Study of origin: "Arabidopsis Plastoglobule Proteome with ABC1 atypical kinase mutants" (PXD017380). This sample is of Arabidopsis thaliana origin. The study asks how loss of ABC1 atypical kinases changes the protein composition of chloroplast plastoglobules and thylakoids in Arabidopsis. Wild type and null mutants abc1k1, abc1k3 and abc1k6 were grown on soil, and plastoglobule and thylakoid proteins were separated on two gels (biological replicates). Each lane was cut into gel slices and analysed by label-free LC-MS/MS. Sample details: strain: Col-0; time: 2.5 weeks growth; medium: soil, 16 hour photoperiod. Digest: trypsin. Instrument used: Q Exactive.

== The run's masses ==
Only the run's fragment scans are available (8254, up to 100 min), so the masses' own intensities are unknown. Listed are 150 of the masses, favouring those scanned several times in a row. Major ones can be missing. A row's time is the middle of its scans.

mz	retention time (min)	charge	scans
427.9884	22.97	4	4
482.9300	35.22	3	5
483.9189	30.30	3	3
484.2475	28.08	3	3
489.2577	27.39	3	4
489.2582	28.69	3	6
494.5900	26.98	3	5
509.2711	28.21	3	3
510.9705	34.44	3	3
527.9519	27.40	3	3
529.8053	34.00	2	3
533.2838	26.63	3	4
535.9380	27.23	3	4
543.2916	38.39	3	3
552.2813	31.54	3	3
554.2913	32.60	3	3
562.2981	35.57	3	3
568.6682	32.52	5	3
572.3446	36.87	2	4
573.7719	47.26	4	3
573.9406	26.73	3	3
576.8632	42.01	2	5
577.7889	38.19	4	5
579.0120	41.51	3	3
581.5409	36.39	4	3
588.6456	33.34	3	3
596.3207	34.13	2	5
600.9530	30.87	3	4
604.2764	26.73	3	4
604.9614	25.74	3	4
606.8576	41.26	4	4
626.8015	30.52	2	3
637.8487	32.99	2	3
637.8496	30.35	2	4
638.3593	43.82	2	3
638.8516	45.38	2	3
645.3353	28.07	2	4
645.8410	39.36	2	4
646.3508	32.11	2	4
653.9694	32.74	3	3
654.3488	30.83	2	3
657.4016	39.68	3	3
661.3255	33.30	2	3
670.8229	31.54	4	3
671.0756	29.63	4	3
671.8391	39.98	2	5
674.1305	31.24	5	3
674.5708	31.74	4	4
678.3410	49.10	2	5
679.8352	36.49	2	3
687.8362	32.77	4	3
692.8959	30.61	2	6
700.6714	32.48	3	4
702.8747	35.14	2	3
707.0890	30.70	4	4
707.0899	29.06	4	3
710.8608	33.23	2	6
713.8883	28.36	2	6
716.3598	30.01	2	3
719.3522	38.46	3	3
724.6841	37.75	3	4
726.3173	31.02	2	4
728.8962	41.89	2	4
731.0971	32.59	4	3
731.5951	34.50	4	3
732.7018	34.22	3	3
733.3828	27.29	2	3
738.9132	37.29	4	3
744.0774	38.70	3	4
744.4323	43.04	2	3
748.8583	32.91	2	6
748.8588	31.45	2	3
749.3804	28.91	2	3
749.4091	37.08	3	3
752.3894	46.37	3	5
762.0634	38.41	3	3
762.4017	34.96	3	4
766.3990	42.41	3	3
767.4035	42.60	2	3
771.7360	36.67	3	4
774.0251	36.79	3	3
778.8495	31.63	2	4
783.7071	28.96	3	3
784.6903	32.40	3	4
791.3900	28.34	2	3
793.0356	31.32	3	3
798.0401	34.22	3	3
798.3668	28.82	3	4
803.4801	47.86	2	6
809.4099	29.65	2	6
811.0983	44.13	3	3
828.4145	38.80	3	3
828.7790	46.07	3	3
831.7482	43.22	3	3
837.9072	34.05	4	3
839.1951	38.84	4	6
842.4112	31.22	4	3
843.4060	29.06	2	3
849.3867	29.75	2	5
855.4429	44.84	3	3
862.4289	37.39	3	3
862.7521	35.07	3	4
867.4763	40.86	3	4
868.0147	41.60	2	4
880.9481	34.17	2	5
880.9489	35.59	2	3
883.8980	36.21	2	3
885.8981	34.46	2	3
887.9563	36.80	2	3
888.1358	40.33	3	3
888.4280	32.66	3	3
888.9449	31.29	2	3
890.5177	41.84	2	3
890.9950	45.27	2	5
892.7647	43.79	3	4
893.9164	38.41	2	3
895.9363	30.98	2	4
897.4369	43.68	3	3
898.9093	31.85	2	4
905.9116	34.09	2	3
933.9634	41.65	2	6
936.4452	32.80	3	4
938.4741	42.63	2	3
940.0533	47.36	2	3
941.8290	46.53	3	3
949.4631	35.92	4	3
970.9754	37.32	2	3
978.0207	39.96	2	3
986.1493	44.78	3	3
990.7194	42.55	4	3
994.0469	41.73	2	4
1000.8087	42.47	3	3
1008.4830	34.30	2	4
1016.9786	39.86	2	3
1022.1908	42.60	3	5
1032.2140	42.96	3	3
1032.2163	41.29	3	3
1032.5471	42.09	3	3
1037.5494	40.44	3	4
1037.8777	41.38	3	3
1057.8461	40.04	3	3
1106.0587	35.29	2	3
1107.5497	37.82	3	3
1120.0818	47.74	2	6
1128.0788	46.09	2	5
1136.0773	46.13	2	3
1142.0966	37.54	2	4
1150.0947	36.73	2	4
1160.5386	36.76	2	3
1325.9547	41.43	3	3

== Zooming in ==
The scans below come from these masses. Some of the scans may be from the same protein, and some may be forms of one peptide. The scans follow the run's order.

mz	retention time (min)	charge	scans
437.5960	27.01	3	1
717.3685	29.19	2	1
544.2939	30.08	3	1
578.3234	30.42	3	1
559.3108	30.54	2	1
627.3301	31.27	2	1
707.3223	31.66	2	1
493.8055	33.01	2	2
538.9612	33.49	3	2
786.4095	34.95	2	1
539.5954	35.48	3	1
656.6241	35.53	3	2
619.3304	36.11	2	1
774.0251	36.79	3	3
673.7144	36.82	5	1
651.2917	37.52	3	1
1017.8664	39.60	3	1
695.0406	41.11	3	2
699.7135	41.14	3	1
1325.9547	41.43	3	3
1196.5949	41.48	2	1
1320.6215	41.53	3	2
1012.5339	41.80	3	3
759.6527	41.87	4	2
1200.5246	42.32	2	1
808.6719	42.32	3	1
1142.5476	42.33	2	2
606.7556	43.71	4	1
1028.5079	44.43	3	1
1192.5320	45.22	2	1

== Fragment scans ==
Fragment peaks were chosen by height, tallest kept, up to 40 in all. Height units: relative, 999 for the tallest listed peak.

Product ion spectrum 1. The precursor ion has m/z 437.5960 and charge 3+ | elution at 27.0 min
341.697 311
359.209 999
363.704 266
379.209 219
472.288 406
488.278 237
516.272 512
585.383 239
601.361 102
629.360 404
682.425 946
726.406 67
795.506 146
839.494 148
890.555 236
Rank 1: LQHHIPLIPSR
How sure: 0.99
Protein: Serine--glyoxylate aminotransferase (AGT1, Q56YA5)
Matched peaks: [(359.209, "y3 +PSR"), (472.288, "y4 +I"), (585.383, "y5 +L"), (682.425, "y6 +P"), (795.506, "y7 +I"), (379.209, "b3 +LQH"), (516.272, "b4 +H"), (629.360, "b5 +I"), (726.406, "b6 +P"), (363.704, "b6++"), (839.494, "b7 +L"), (601.361, "a5")]

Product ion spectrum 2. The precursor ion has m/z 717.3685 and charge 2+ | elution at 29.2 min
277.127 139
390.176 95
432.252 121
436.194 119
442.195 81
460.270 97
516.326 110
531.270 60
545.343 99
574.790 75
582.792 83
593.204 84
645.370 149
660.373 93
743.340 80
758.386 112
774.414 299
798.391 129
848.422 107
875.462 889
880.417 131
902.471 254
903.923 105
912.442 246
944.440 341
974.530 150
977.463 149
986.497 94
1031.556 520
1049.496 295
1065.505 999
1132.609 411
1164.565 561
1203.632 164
Rank 1: ETATGVTNDISAVR
How sure: 0.99
Protein: Serine--glyoxylate aminotransferase (AGT1, Q56YA5)
Matched peaks: [(432.252, "y4"), (545.343, "y5 +I"), (660.373, "y6 +D"), (774.414, "y7 +N"), (875.462, "y8 +T"), (974.530, "y9 +V"), (1031.556, "y10 +G"), (1132.609, "y11 +T"), (1203.632, "y12 +A"), (442.195, "b5-H2O")]

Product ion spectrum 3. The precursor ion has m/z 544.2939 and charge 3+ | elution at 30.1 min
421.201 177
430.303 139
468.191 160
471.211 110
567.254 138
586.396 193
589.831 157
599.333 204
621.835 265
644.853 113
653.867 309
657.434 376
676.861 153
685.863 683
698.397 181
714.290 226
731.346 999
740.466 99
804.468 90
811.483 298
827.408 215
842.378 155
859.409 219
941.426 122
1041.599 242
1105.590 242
Rank 1: FIAGHSDVM(+15.99)AGVLAVK
How sure: 0.90
Protein: Cystathionine beta-lyase, chloroplastic (At3g57050, P53780)
Matched peaks: [(430.303, "y4"), (586.396, "y6 +GV"), (657.434, "y7 +A"), (804.468, "y8 +M(+15.99)"), (1105.590, "y11 +SDV"), (621.835, "y12++ +H"), (685.863, "y14++ +AG"), (827.408, "b8"), (740.466, "y8-CH4SO"), (1041.599, "y11-CH4SO"), (589.831, "y12-CH4SO++"), (653.867, "y14-CH4SO++"), (676.861, "y14-H2O++")]

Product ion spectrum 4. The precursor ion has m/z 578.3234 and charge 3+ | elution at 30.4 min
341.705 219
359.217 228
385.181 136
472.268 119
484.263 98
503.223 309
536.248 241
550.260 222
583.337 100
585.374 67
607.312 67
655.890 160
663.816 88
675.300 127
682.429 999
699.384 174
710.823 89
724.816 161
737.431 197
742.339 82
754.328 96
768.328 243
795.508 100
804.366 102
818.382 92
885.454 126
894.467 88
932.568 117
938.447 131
Against scan 1, this peptide measures about 422.18 Da heavier. The peaks in common include scan 1's y5, y6 and y7. Shifted by that mass: scan 1's b4 to 938.447 (b8 here).
Rank 1: ASTYLQHHIPLIPSR
How sure: 0.90
Protein: Serine--glyoxylate aminotransferase (AGT1, Q56YA5)
Matched peaks: [(585.374, "y5"), (682.429, "y6 +P"), (795.508, "y7 +I"), (932.568, "y8 +H"), (655.890, "y11++ +LQH"), (737.431, "y12++ +Y"), (938.447, "b8")]

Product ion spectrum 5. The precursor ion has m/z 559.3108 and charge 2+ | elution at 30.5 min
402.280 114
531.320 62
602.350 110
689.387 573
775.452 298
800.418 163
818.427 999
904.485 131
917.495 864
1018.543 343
Rank 1: VTVESAEAALK
How sure: 0.99
Protein: Isocitrate dehydrogenase [NADP], chloroplastic/mitochondrial (At5g14590, Q8LPJ5)
Matched peaks: [(531.320, "y5"), (602.350, "y6 +A"), (689.387, "y7 +S"), (818.427, "y8 +E"), (917.495, "y9 +V"), (1018.543, "y10 +T"), (800.418, "y8-H2O")]

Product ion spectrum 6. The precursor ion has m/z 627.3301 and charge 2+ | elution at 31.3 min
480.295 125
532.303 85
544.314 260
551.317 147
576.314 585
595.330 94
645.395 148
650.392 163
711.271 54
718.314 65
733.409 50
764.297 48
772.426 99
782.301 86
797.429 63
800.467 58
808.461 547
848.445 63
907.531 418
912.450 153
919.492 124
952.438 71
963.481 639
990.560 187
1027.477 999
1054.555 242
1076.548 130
Rank 1: LIDDM(+15.99)VAYAVK
How sure: 0.99
Protein: Isocitrate dehydrogenase [NADP], chloroplastic/mitochondrial (At5g14590, Q8LPJ5)
Matched peaks: [(551.317, "y5"), (650.392, "y6 +V"), (797.429, "y7 +M(+15.99)"), (912.450, "y8 +D"), (1027.477, "y9 +D"), (963.481, "y9-CH4SO"), (595.330, "p-CH4SO++")]

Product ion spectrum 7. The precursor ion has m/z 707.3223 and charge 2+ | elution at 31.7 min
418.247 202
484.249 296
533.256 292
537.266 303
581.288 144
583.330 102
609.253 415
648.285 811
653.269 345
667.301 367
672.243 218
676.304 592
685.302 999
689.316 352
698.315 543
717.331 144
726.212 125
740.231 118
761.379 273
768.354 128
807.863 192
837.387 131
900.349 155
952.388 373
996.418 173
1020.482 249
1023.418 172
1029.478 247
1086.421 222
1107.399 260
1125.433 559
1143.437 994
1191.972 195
Rank 1: LITADDLDDAAEK plus an aluminium ion in place of three protons (+23.958 Da), site not determined
How sure: 0.90
Protein: Succinate--CoA ligase [ADP-forming] subunit beta, mitochondrial (At2g20420, O82662)
Matched peaks: [(533.256, "y5"), (648.285, "y6 +D"), (761.379, "y7 +L"), (900.349, "y8 +D(+23.96)"), (1086.421, "y10 +AD"), (653.269, "b6"), (996.418, "b9 +LDD"), (698.315, "p-H2O++")]

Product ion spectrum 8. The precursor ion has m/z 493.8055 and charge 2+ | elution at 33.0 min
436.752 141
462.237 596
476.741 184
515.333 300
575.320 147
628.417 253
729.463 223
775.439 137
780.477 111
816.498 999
Rank 1: GISTINLIR
How sure: 0.99
Protein: Enoyl-[acyl-carrier-protein] reductase, mitochondrial (At3g45770, Q8LCU7)
Matched peaks: [(515.333, "y4"), (628.417, "y5 +I"), (729.463, "y6 +T"), (816.498, "y7 +S")]

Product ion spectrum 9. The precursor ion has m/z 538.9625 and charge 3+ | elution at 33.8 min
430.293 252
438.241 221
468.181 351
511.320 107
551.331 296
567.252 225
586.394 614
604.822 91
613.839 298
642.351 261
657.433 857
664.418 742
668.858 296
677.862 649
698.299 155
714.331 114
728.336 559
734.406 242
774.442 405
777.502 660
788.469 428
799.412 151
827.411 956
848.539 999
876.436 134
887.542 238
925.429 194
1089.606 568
Relative to scan 3, the neutral mass is about 15.99 Da lighter. Shared peaks include that scan's b8, y6 and y7. Moved by the same mass, divided by the ion's charge: scan 3's y8 to 788.469, y11 to 1089.606, y12++ to 613.839, y14++ to 677.862.
Rank 1: FIAGHSDVMAGVLAVK
How sure: 0.99
Protein: Cystathionine beta-lyase, chloroplastic (At3g57050, P53780)
Matched peaks: [(586.394, "y6"), (657.433, "y7 +A"), (788.469, "y8 +M"), (887.542, "y9 +V"), (1089.606, "y11 +SD"), (613.839, "y12++ +H"), (642.351, "y13++ +G"), (677.862, "y14++ +A"), (734.406, "y15++ +I"), (728.336, "b7"), (827.411, "b8 +V"), (604.822, "y12-H2O++"), (668.858, "y14-H2O++"), (799.412, "a8")]

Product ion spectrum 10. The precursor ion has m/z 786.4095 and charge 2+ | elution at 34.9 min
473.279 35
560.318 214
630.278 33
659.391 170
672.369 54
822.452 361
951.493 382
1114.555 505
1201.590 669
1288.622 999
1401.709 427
Rank 1: AVLSSYEYVSQGLR
How sure: 0.99
Protein: Ribulose bisphosphate carboxylase/oxygenase activase, chloroplastic (RCA, P10896)
Matched peaks: [(560.318, "y5"), (659.391, "y6 +V"), (822.452, "y7 +Y"), (951.493, "y8 +E"), (1114.555, "y9 +Y"), (1201.590, "y10 +S"), (1288.622, "y11 +S"), (1401.709, "y12 +L")]

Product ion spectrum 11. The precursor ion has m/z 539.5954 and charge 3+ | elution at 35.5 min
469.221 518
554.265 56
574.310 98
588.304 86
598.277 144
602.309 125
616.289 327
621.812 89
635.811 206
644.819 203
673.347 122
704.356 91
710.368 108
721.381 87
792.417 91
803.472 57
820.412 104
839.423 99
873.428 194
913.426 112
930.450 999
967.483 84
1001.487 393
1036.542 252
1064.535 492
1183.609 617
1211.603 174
Rank 1: no peptide assigned

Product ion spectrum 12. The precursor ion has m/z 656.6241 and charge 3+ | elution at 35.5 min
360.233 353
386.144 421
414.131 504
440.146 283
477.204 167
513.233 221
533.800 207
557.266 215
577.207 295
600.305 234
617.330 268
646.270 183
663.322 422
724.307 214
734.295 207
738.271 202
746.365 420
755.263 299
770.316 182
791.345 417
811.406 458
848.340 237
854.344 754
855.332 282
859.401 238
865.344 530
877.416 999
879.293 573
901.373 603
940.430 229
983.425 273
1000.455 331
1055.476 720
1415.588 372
Rank 1: LM(+15.99)EYGNMLVMEQENVK with an aluminium ion in place of three protons (+23.958 Da) (unlocalised)
How sure: 0.30
Alternative assignments: LMEYGNM(+15.99)LVMEQENVK with an aluminium ion in place of three protons (+23.958 Da); the site is not settled (0.05)
Too few site-determining ions to place the modification firmly.
Protein: Ribulose bisphosphate carboxylase/oxygenase activase, chloroplastic (RCA, P10896), if the peptide is right
Matched peaks (first sequence): [(360.233, "y3 +NVK"), (617.330, "y5 +QE"), (770.316, "y6 +E(+23.96)"), (901.373, "y7 +M"), (1000.455, "y8 +V"), (557.266, "y9++ +L"), (724.307, "b6"), (855.332, "b7 +M"), (600.305, "y5-NH3"), (983.425, "y8-NH3"), (791.345, "b7-CH4SO")]

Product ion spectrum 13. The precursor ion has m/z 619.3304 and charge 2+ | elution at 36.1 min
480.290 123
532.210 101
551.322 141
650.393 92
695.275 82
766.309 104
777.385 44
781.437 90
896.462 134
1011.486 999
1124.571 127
Compared with scan 6, the neutral mass is about 16.00 Da lighter. The peaks in common include that scan's y5 and y6. Shifted by that mass: that scan's y7 to 781.437, y8 to 896.462, y9 to 1011.486.
Rank 1: LIDDMVAYAVK
How sure: 0.99
Protein: Isocitrate dehydrogenase [NADP], chloroplastic/mitochondrial (At5g14590, Q8LPJ5)
Matched peaks: [(480.290, "y4"), (551.322, "y5 +A"), (650.393, "y6 +V"), (781.437, "y7 +M"), (896.462, "y8 +D"), (1011.486, "y9 +D"), (1124.571, "y10 +I")]

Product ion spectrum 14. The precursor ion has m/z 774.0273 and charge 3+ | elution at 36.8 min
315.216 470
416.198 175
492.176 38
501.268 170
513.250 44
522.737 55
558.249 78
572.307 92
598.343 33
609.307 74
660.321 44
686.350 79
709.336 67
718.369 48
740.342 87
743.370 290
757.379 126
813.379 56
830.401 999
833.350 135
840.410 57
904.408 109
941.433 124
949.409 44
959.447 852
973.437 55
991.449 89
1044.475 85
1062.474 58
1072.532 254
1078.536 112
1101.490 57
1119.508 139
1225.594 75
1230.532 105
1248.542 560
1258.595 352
Rank 1: MGINPIMM(+15.99)SAGELESGNAGEPAK
How sure: 0.90
Alternative assignments: MGINPIM(+15.99)MSAGELESGNAGEPAK (0.05)
Too few site-determining ions to place the modification firmly.
Protein: Ribulose bisphosphate carboxylase/oxygenase activase, chloroplastic (RCA, P10896)
Matched peaks (first sequence): [(501.268, "y5"), (572.307, "y6 +A"), (686.350, "y7 +N"), (743.370, "y8 +G"), (830.401, "y9 +S"), (959.447, "y10 +E"), (1072.532, "y11 +L"), (1258.595, "y13 +GE"), (416.198, "b4"), (513.250, "b5 +P"), (757.379, "b7 +IM"), (904.408, "b8 +M(+15.99)"), (991.449, "b9 +S"), (1062.474, "b10 +A"), (1119.508, "b11 +G"), (1248.542, "b12 +E"), (813.379, "y9-NH3"), (941.433, "y10-H2O"), (609.307, "b6-NH3"), (740.342, "b7-NH3"), (840.410, "b8-CH4SO"), (973.437, "b9-H2O"), (1044.475, "b10-H2O"), (1101.490, "b11-H2O"), (1230.532, "b12-H2O")]

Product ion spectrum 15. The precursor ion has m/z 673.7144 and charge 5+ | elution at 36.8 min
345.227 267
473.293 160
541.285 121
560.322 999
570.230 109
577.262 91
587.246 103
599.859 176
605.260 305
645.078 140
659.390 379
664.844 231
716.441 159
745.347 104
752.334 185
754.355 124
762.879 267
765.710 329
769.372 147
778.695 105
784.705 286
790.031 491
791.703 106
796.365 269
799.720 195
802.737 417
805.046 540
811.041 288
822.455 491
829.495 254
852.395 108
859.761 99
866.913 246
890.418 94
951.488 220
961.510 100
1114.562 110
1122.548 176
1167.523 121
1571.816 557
Rank 1: none found

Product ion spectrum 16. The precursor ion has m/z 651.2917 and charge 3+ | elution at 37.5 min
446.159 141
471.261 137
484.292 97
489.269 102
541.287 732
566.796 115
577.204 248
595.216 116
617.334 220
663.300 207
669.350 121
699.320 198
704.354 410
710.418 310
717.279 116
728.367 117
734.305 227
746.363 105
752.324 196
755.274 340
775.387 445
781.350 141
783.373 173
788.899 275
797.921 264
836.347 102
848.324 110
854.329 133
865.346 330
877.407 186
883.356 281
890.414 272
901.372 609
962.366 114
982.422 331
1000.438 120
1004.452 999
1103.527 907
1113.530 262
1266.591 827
Rank 1: LMEYGNMLVMEQENVK, carrying an aluminium ion in place of three protons (+23.958 Da) at an undetermined site
How sure: 0.40
Protein: Ribulose bisphosphate carboxylase/oxygenase activase, chloroplastic (RCA, P10896), if the peptide is right
Matched peaks: [(489.269, "y4"), (617.334, "y5 +Q"), (901.372, "y7 +ME(+23.96)"), (1000.438, "y8 +V"), (1113.530, "y9 +L"), (471.261, "y4-H2O"), (752.324, "y6-H2O"), (883.356, "y7-H2O"), (982.422, "y8-H2O"), (699.320, "y12-H2O++"), (781.350, "y13-NH3++")]

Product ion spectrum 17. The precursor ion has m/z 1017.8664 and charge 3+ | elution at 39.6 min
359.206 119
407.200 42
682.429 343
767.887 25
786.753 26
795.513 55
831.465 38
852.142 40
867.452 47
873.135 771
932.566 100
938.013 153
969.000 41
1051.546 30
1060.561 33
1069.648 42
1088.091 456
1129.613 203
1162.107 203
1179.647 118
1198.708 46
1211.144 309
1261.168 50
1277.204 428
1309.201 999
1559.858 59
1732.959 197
Relative to scan 4, this peptide measures about 1318.63 Da heavier. Shared peaks include scan 4's y6, y7 and y8.
Rank 1: DVGYPVVM(+15.99)GSGVAAASTYLQHHIPLIPSR
How sure: 0.90
Protein: Serine--glyoxylate aminotransferase (AGT1, Q56YA5)
Matched peaks: [(359.206, "y3 +PSR"), (682.429, "y6 +PLI"), (795.513, "y7 +I"), (932.566, "y8 +H"), (831.465, "y14++"), (1732.959, "y15 +A"), (938.013, "y17++ +AA"), (1088.091, "y21++"), (1211.144, "y23++ +VM(+15.99)"), (1309.201, "y25++ +PV"), (1277.204, "y25-CH4SO++")]

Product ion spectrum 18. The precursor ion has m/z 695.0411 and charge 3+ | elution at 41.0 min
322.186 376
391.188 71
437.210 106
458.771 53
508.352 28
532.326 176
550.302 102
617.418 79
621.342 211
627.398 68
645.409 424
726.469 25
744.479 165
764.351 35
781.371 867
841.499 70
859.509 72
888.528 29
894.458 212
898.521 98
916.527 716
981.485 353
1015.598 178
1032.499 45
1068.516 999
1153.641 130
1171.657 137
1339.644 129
Rank 1: HPALLLVDGVSSIC(+57.02)ALDFR
How sure: 0.99
Protein: Serine--glyoxylate aminotransferase (AGT1, Q56YA5)
Matched peaks: [(322.186, "y2 +FR"), (437.210, "y3 +D"), (550.302, "y4 +L"), (621.342, "y5 +A"), (781.371, "y6 +C(+57.02)"), (391.188, "y6++"), (894.458, "y7 +I"), (981.485, "y8 +S"), (1068.516, "y9 +S"), (1339.644, "y12 +DGV"), (532.326, "b5"), (645.409, "b6 +L"), (744.479, "b7 +V"), (859.509, "b8 +D"), (916.527, "b9 +G"), (458.771, "b9++"), (1015.598, "b10 +V"), (764.351, "y6-NH3"), (627.398, "b6-H2O"), (726.469, "b7-H2O"), (841.499, "b8-H2O"), (898.521, "b9-H2O"), (1171.657, "b12-H2O"), (617.418, "a6"), (888.528, "a9"), (508.352, "int PALLL")]

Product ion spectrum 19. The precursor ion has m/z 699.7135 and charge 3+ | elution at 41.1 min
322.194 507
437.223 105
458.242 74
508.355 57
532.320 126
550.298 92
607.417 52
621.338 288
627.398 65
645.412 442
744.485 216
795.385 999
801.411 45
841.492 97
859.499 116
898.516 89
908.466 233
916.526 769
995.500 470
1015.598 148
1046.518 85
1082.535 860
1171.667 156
Compared with scan 18, this peptide measures about 14.02 Da heavier. Shared peaks include that scan's b5, b6, b7, b8, b9, b10, y4 and y5. Moved by the same mass: that scan's y6 to 795.385, y7 to 908.466, y8 to 995.500, y9 to 1082.535.
Rank 1: HPALLLVDGVSSIC(+71.04)ALDFR
How sure: 0.90
Protein: Serine--glyoxylate aminotransferase (AGT1, Q56YA5)
Matched peaks: [(437.223, "y3 +DFR"), (550.298, "y4 +L"), (621.338, "y5 +A"), (795.385, "y6 +C(+71.04)"), (908.466, "y7 +I"), (995.500, "y8 +S"), (1082.535, "y9 +S"), (532.320, "b5"), (645.412, "b6 +L"), (744.485, "b7 +V"), (859.499, "b8 +D"), (916.526, "b9 +G"), (1015.598, "b10 +V"), (627.398, "b6-H2O"), (841.492, "b8-H2O"), (898.516, "b9-H2O"), (1171.667, "b12-H2O"), (508.355, "int PALLL"), (607.417, "int PALLLV")]

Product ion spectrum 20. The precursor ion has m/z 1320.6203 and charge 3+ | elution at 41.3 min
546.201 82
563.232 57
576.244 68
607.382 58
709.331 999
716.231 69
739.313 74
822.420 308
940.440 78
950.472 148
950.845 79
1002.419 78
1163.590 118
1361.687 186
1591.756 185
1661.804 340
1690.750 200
Rank 1: MGGTTQYTVNNQMVNATLM(+15.99)NIADNPTNVQLPGMYNK
How sure: 0.30
Alternative assignments: MGGTTQYTVNNQM(+15.99)VNATLMNIADNPTNVQLPGMYNK (0.30)
Too few site-determining ions to place the modification firmly.
Protein: Ribulose bisphosphate carboxylase/oxygenase activase, chloroplastic (RCA, P10896), if the peptide is right
Matched peaks (first sequence): [(709.331, "y6"), (822.420, "y7 +L"), (950.472, "y8 +Q"), (1163.590, "y10 +NV"), (1361.687, "y12 +PT"), (1661.804, "y15 +ADN"), (576.244, "b6"), (739.313, "b7 +Y"), (563.232, "int PGMYN")]

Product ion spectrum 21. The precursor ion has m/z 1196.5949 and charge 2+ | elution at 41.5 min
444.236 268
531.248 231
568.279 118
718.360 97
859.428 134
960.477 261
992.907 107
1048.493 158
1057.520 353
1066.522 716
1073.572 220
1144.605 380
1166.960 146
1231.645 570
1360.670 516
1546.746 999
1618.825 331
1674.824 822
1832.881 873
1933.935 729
Rank 1: LFPTTGTGAWESALTNTLSPGDR
How sure: 0.99
Protein: Serine--glyoxylate aminotransferase (AGT1, Q56YA5)
Matched peaks: [(531.248, "y5"), (859.428, "y8 +NTL"), (960.477, "y9 +T"), (1073.572, "y10 +L"), (1144.605, "y11 +A"), (1231.645, "y12 +S"), (1360.670, "y13 +E"), (1546.746, "y14 +W"), (1674.824, "y16 +GA"), (1832.881, "y18 +GT"), (1933.935, "y19 +T"), (1066.522, "y21++ +PT"), (1057.520, "y21-H2O++")]

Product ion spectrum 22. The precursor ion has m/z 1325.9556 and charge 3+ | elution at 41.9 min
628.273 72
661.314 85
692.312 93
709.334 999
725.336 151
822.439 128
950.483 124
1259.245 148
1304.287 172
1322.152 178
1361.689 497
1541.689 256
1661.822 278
Rank 1: M(+15.99)GGTTQYTVNNQMVNATLM(+15.99)NIADNPTNVQLPGMYNK
How sure: 0.25
Alternative assignments: MGGTTQYTVNNQM(+15.99)VNATLM(+15.99)NIADNPTNVQLPGMYNK (0.20); M(+15.99)GGTTQYTVNNQM(+15.99)VNATLMNIADNPTNVQLPGMYNK (0.10)
Too few site-determining ions to place the modification firmly.
Protein: Ribulose bisphosphate carboxylase/oxygenase activase, chloroplastic (RCA, P10896), if the peptide is right
Matched peaks (first sequence): [(709.334, "y6"), (822.439, "y7 +L"), (950.483, "y8 +Q"), (1361.689, "y12"), (1661.822, "y15 +ADN"), (1541.689, "b14"), (692.312, "y6-NH3")]

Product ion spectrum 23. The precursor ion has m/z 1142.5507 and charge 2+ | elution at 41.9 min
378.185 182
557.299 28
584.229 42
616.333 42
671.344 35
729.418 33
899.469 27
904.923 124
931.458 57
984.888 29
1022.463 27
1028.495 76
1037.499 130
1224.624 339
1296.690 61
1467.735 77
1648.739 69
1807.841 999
Rank 1: MVFVPEDGNAPVELDVYDFK
How sure: 0.90
Protein: Isocitrate dehydrogenase [NADP], chloroplastic/mitochondrial (At5g14590, Q8LPJ5)
Matched peaks: [(671.344, "y5"), (1028.495, "y8 +ELD"), (1224.624, "y10 +PV"), (1807.841, "y16"), (378.185, "b3 +MVF"), (584.229, "int PEDGNA")]

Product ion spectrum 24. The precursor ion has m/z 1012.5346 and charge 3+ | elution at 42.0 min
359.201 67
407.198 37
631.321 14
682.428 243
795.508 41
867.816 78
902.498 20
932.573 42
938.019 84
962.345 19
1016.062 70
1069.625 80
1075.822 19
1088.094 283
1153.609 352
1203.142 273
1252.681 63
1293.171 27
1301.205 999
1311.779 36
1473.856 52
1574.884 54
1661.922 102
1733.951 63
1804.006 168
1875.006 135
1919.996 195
Against scan 17, this peptide measures about 16.00 Da lighter. The peaks in common include scan 17's y3, y6, y7, y8, y17++ and y21++. Shifted by that mass, divided by the ion's charge: that scan's y23++ to 1203.142, y25++ to 1301.205.
Rank 1: DVGYPVVMGSGVAAASTYLQHHIPLIPSR
How sure: 0.99
Protein: Serine--glyoxylate aminotransferase (AGT1, Q56YA5)
Matched peaks: [(359.201, "y3 +PSR"), (682.428, "y6 +PLI"), (795.508, "y7 +I"), (932.573, "y8 +H"), (1069.625, "y9 +H"), (1473.856, "y12 +YLQ"), (1574.884, "y13 +T"), (1661.922, "y14 +S"), (1804.006, "y16 +AA"), (902.498, "y16++"), (1875.006, "y17 +A"), (938.019, "y17++"), (1016.062, "y19++ +GV"), (1088.094, "y21++ +GS"), (1153.609, "y22++ +M"), (1203.142, "y23++ +V"), (1252.681, "y24++ +V"), (1301.205, "y25++ +P"), (631.321, "b6")]

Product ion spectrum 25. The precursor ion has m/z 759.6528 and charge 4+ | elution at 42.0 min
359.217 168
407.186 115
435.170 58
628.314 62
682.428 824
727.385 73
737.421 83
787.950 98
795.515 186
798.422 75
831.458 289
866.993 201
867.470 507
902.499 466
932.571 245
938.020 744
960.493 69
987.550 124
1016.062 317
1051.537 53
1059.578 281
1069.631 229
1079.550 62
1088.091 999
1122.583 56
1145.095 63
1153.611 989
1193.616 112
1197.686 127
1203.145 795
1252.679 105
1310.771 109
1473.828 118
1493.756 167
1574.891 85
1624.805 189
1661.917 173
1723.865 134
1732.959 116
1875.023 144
Same neutral mass as scan 24, in a different charge state and at about the same time. Recurring here: that scan's y16++, y17, y17++, y19++, y21++, y22++, y23++ and y24++.
Rank 1: DVGYPVVMGSGVAAASTYLQHHIPLIPSR
How sure: 0.99
Protein: Serine--glyoxylate aminotransferase (AGT1, Q56YA5)
Matched peaks: [(682.428, "y6"), (795.515, "y7 +I"), (932.571, "y8 +H"), (1069.631, "y9 +H"), (1197.686, "y10 +Q"), (1310.771, "y11 +L"), (1473.828, "y12 +Y"), (737.421, "y12++"), (1574.891, "y13 +T"), (787.950, "y13++"), (1661.917, "y14 +S"), (831.458, "y14++"), (1732.959, "y15 +A"), (902.499, "y16++ +A"), (1875.023, "y17 +A"), (938.020, "y17++"), (987.550, "y18++ +V"), (1016.062, "y19++ +G"), (1059.578, "y20++ +S"), (1088.091, "y21++ +G"), (1153.611, "y22++ +M"), (1203.145, "y23++ +V"), (1252.679, "y24++ +V"), (1145.095, "y22-NH3++")]

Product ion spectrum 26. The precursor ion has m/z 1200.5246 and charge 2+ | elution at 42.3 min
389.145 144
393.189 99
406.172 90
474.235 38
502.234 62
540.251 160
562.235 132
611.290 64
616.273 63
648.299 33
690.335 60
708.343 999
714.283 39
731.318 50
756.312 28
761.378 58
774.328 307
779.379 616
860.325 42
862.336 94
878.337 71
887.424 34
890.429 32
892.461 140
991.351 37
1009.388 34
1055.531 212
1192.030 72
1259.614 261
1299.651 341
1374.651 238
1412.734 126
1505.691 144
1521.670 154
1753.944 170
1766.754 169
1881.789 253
Rank 1: QYNLDNM(+15.99)MDGFYIAPAFMDK
How sure: 0.70
Alternative assignments: QYNLDNMM(+15.99)DGFYIAPAFMDK (0.25)
Too few site-determining ions to place the modification firmly.
Protein: Ribulose bisphosphate carboxylase/oxygenase activase, chloroplastic (RCA, P10896)
Matched peaks (first sequence): [(540.251, "y4"), (611.290, "y5 +A"), (708.343, "y6 +P"), (779.379, "y7 +A"), (892.461, "y8 +I"), (1055.531, "y9 +Y"), (1259.614, "y11 +GF"), (1374.651, "y12 +D"), (1505.691, "y13 +M"), (1766.754, "y15 +NM(+15.99)"), (1881.789, "y16 +D"), (406.172, "b3 +QYN"), (690.335, "y6-H2O"), (761.378, "y7-H2O"), (389.145, "b3-NH3"), (502.234, "b4-NH3"), (616.273, "b5-H2O"), (878.337, "b7-NH3"), (1009.388, "b8-NH3"), (1192.030, "p-NH3++"), (562.235, "int PAFMD")]
Further peaks fit a co-eluting peptide: QYADAVIEVLPTTLIPDDNEGK (2+, m/z 1201.12): b6 648.299, y7 774.328, b8 890.429, y12 1299.651, y13 1412.734

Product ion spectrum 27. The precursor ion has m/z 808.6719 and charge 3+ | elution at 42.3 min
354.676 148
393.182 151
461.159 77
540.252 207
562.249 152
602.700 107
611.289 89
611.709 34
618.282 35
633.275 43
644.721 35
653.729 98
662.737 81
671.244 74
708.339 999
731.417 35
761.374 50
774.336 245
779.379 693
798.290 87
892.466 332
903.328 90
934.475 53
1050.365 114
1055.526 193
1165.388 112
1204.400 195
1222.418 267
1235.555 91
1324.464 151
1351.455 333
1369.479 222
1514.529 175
Rank 1: QYNLDNMM(+15.99)DGFYIAPAFMDK + an aluminium ion in place of three protons (+23.958 Da) (site open)
How sure: 0.80
Alternative assignments: QYNLDNM(+15.99)MDGFYIAPAFMDK plus an aluminium ion in place of three protons (+23.958 Da), site not determined (0.10)
Too few site-determining ions to place the modification firmly.
Protein: Ribulose bisphosphate carboxylase/oxygenase activase, chloroplastic (RCA, P10896)
Matched peaks (first sequence): [(393.182, "y3 +MDK"), (540.252, "y4 +F"), (611.289, "y5 +A"), (708.339, "y6 +P"), (354.676, "y6++"), (779.379, "y7 +A"), (892.466, "y8 +I"), (1055.526, "y9 +Y"), (903.328, "b7"), (1050.365, "b8 +M(+15.99)"), (1165.388, "b9 +D"), (1222.418, "b10 +G"), (1369.479, "b11 +F"), (761.374, "y7-H2O"), (1204.400, "b10-H2O"), (1351.455, "b11-H2O"), (1514.529, "b12-H2O")]

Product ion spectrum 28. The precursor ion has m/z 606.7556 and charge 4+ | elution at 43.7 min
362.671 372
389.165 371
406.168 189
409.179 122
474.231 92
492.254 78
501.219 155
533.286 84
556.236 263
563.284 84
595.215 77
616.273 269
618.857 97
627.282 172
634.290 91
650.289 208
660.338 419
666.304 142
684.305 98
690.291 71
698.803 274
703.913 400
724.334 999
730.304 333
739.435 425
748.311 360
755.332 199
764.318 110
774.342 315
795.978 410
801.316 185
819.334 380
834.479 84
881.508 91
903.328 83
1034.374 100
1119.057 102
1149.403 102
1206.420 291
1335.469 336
Rank 1: QYNLDNMMDGFYIAPAFM(+15.99)DK + an aluminium ion in place of three protons (+23.958 Da) (site open)
How sure: 0.40
Protein: Ribulose bisphosphate carboxylase/oxygenase activase, chloroplastic (RCA, P10896), if the peptide is right
Matched peaks: [(409.179, "y3 +M(+15.99)DK"), (556.236, "y4 +F"), (627.282, "y5 +A"), (724.334, "y6 +P"), (362.671, "y6++"), (406.168, "b3 +QYN"), (903.328, "b7"), (1034.374, "b8 +M"), (1149.403, "b9 +D"), (1206.420, "b10 +G"), (563.284, "y5-CH4SO"), (660.338, "y6-CH4SO"), (1335.469, "b11-H2O")]

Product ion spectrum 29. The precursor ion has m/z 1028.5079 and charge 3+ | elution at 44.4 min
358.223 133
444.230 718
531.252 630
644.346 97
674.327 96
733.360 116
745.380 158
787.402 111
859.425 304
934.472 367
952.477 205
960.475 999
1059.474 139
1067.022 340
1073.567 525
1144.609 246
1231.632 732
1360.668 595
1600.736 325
Compared with scan 21, the neutral mass is about 691.33 Da heavier. Recurring here: scan 21's y5, y8, y9, y10, y11, y12 and y13.
Rank 1: TTSGTPFLFPTTGTGAWESALTNTLSPGDR
How sure: 0.90
Protein: Serine--glyoxylate aminotransferase (AGT1, Q56YA5)
Matched peaks: [(531.252, "y5"), (644.346, "y6 +L"), (745.380, "y7 +T"), (859.425, "y8 +N"), (960.475, "y9 +T"), (1073.567, "y10 +L"), (1144.609, "y11 +A"), (1231.632, "y12 +S"), (1360.668, "y13 +E"), (952.477, "b9"), (1600.736, "y15-NH3"), (674.327, "b7-H2O"), (787.402, "b8-H2O"), (934.472, "b9-H2O")]

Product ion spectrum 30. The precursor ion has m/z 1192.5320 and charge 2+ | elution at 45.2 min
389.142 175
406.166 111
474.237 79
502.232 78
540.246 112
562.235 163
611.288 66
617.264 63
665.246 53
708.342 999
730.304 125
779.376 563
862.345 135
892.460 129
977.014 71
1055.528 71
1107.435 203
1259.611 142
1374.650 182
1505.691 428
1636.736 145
Rank 1: QYNLDNMMDGFYIAPAFMDK
How sure: 0.99
Protein: Ribulose bisphosphate carboxylase/oxygenase activase, chloroplastic (RCA, P10896)
Matched peaks: [(540.246, "y4"), (611.288, "y5 +A"), (708.342, "y6 +P"), (779.376, "y7 +A"), (892.460, "y8 +I"), (1055.528, "y9 +Y"), (1259.611, "y11 +GF"), (1374.650, "y12 +D"), (1505.691, "y13 +M"), (1636.736, "y14 +M"), (406.166, "b3 +QYN"), (389.142, "b3-NH3"), (502.232, "b4-NH3"), (617.264, "b5-NH3"), (730.304, "b6-H2O"), (862.345, "b7-NH3"), (1107.435, "b9-H2O"), (562.235, "int PAFMD")]

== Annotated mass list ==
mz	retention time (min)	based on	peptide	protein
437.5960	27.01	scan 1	LQHHIPLIPSR	AGT1
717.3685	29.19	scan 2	ETATGVTNDISAVR	AGT1
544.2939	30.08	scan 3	FIAGHSDVM(+15.99)AGVLAVK	At3g57050
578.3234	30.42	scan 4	ASTYLQHHIPLIPSR	AGT1
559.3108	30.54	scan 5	VTVESAEAALK	At5g14590
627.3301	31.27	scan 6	LIDDM(+15.99)VAYAVK	At5g14590
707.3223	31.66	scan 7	LITADDLDDAAEK, carrying an aluminium ion in place of three protons (+23.958 Da) at an undetermined site	At2g20420
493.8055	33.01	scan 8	GISTINLIR	At3g45770
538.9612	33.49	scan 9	FIAGHSDVMAGVLAVK	At3g57050
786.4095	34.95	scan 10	AVLSSYEYVSQGLR	RCA
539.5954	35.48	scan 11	unlabelled	-
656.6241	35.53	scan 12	LM(+15.99)EYGNMLVMEQENVK and an aluminium ion in place of three protons (+23.958 Da), position not fixed by the fragments (only a guess)	RCA, if the peptide is right
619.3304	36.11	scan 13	LIDDMVAYAVK	At5g14590
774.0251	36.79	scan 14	MGINPIMM(+15.99)SAGELESGNAGEPAK (site uncertain)	RCA
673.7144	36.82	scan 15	unlabelled	-
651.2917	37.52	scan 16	LMEYGNMLVMEQENVK + an aluminium ion in place of three protons (+23.958 Da) (site open) (only a guess)	RCA, if the peptide is right
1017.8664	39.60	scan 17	DVGYPVVM(+15.99)GSGVAAASTYLQHHIPLIPSR	AGT1
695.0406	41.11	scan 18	HPALLLVDGVSSIC(+57.02)ALDFR	AGT1
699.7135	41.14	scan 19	HPALLLVDGVSSIC(+71.04)ALDFR	AGT1
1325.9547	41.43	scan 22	M(+15.99)GGTTQYTVNNQMVNATLM(+15.99)NIADNPTNVQLPGMYNK (only a guess)	RCA, if the peptide is right
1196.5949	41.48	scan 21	LFPTTGTGAWESALTNTLSPGDR	AGT1
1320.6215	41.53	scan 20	MGGTTQYTVNNQMVNATLM(+15.99)NIADNPTNVQLPGMYNK (only a guess)	RCA, if the peptide is right
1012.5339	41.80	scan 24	DVGYPVVMGSGVAAASTYLQHHIPLIPSR	AGT1
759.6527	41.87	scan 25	DVGYPVVMGSGVAAASTYLQHHIPLIPSR	AGT1
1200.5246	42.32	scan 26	QYNLDNM(+15.99)MDGFYIAPAFMDK (site uncertain)	RCA
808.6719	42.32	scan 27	QYNLDNMM(+15.99)DGFYIAPAFMDK, carrying an aluminium ion in place of three protons (+23.958 Da) at an undetermined site (site uncertain)	RCA
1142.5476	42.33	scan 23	MVFVPEDGNAPVELDVYDFK	At5g14590
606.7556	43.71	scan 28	QYNLDNMMDGFYIAPAFM(+15.99)DK + an aluminium ion in place of three protons (+23.958 Da) (site open) (only a guess)	RCA, if the peptide is right
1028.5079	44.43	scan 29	TTSGTPFLFPTTGTGAWESALTNTLSPGDR	AGT1
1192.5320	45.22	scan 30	QYNLDNMMDGFYIAPAFMDK	RCA

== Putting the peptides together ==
- Scans 1, 2, 4, 17, 18, 19, 21, 24, 25 and 29: 7 peptides of Serine--glyoxylate aminotransferase (AGT1, Q56YA5). These scans cover residues 57-86, 147-160, 168-186 and 372-400 of its 401 residues.
- Scans 5, 6, 13 and 23: 3 peptides of Isocitrate dehydrogenase [NADP], chloroplastic/mitochondrial (At5g14590, Q8LPJ5). These scans cover residues 128-138, 226-245 and 321-331 of its 485 residues.
- Scans 10, 14, 26, 27 and 30: 3 peptides of Ribulose bisphosphate carboxylase/oxygenase activase, chloroplastic (RCA, P10896). These scans cover residues 107-140 and 182-204 of its 474 residues. Scans 12, 16, 20, 22 and 28 may belong here too.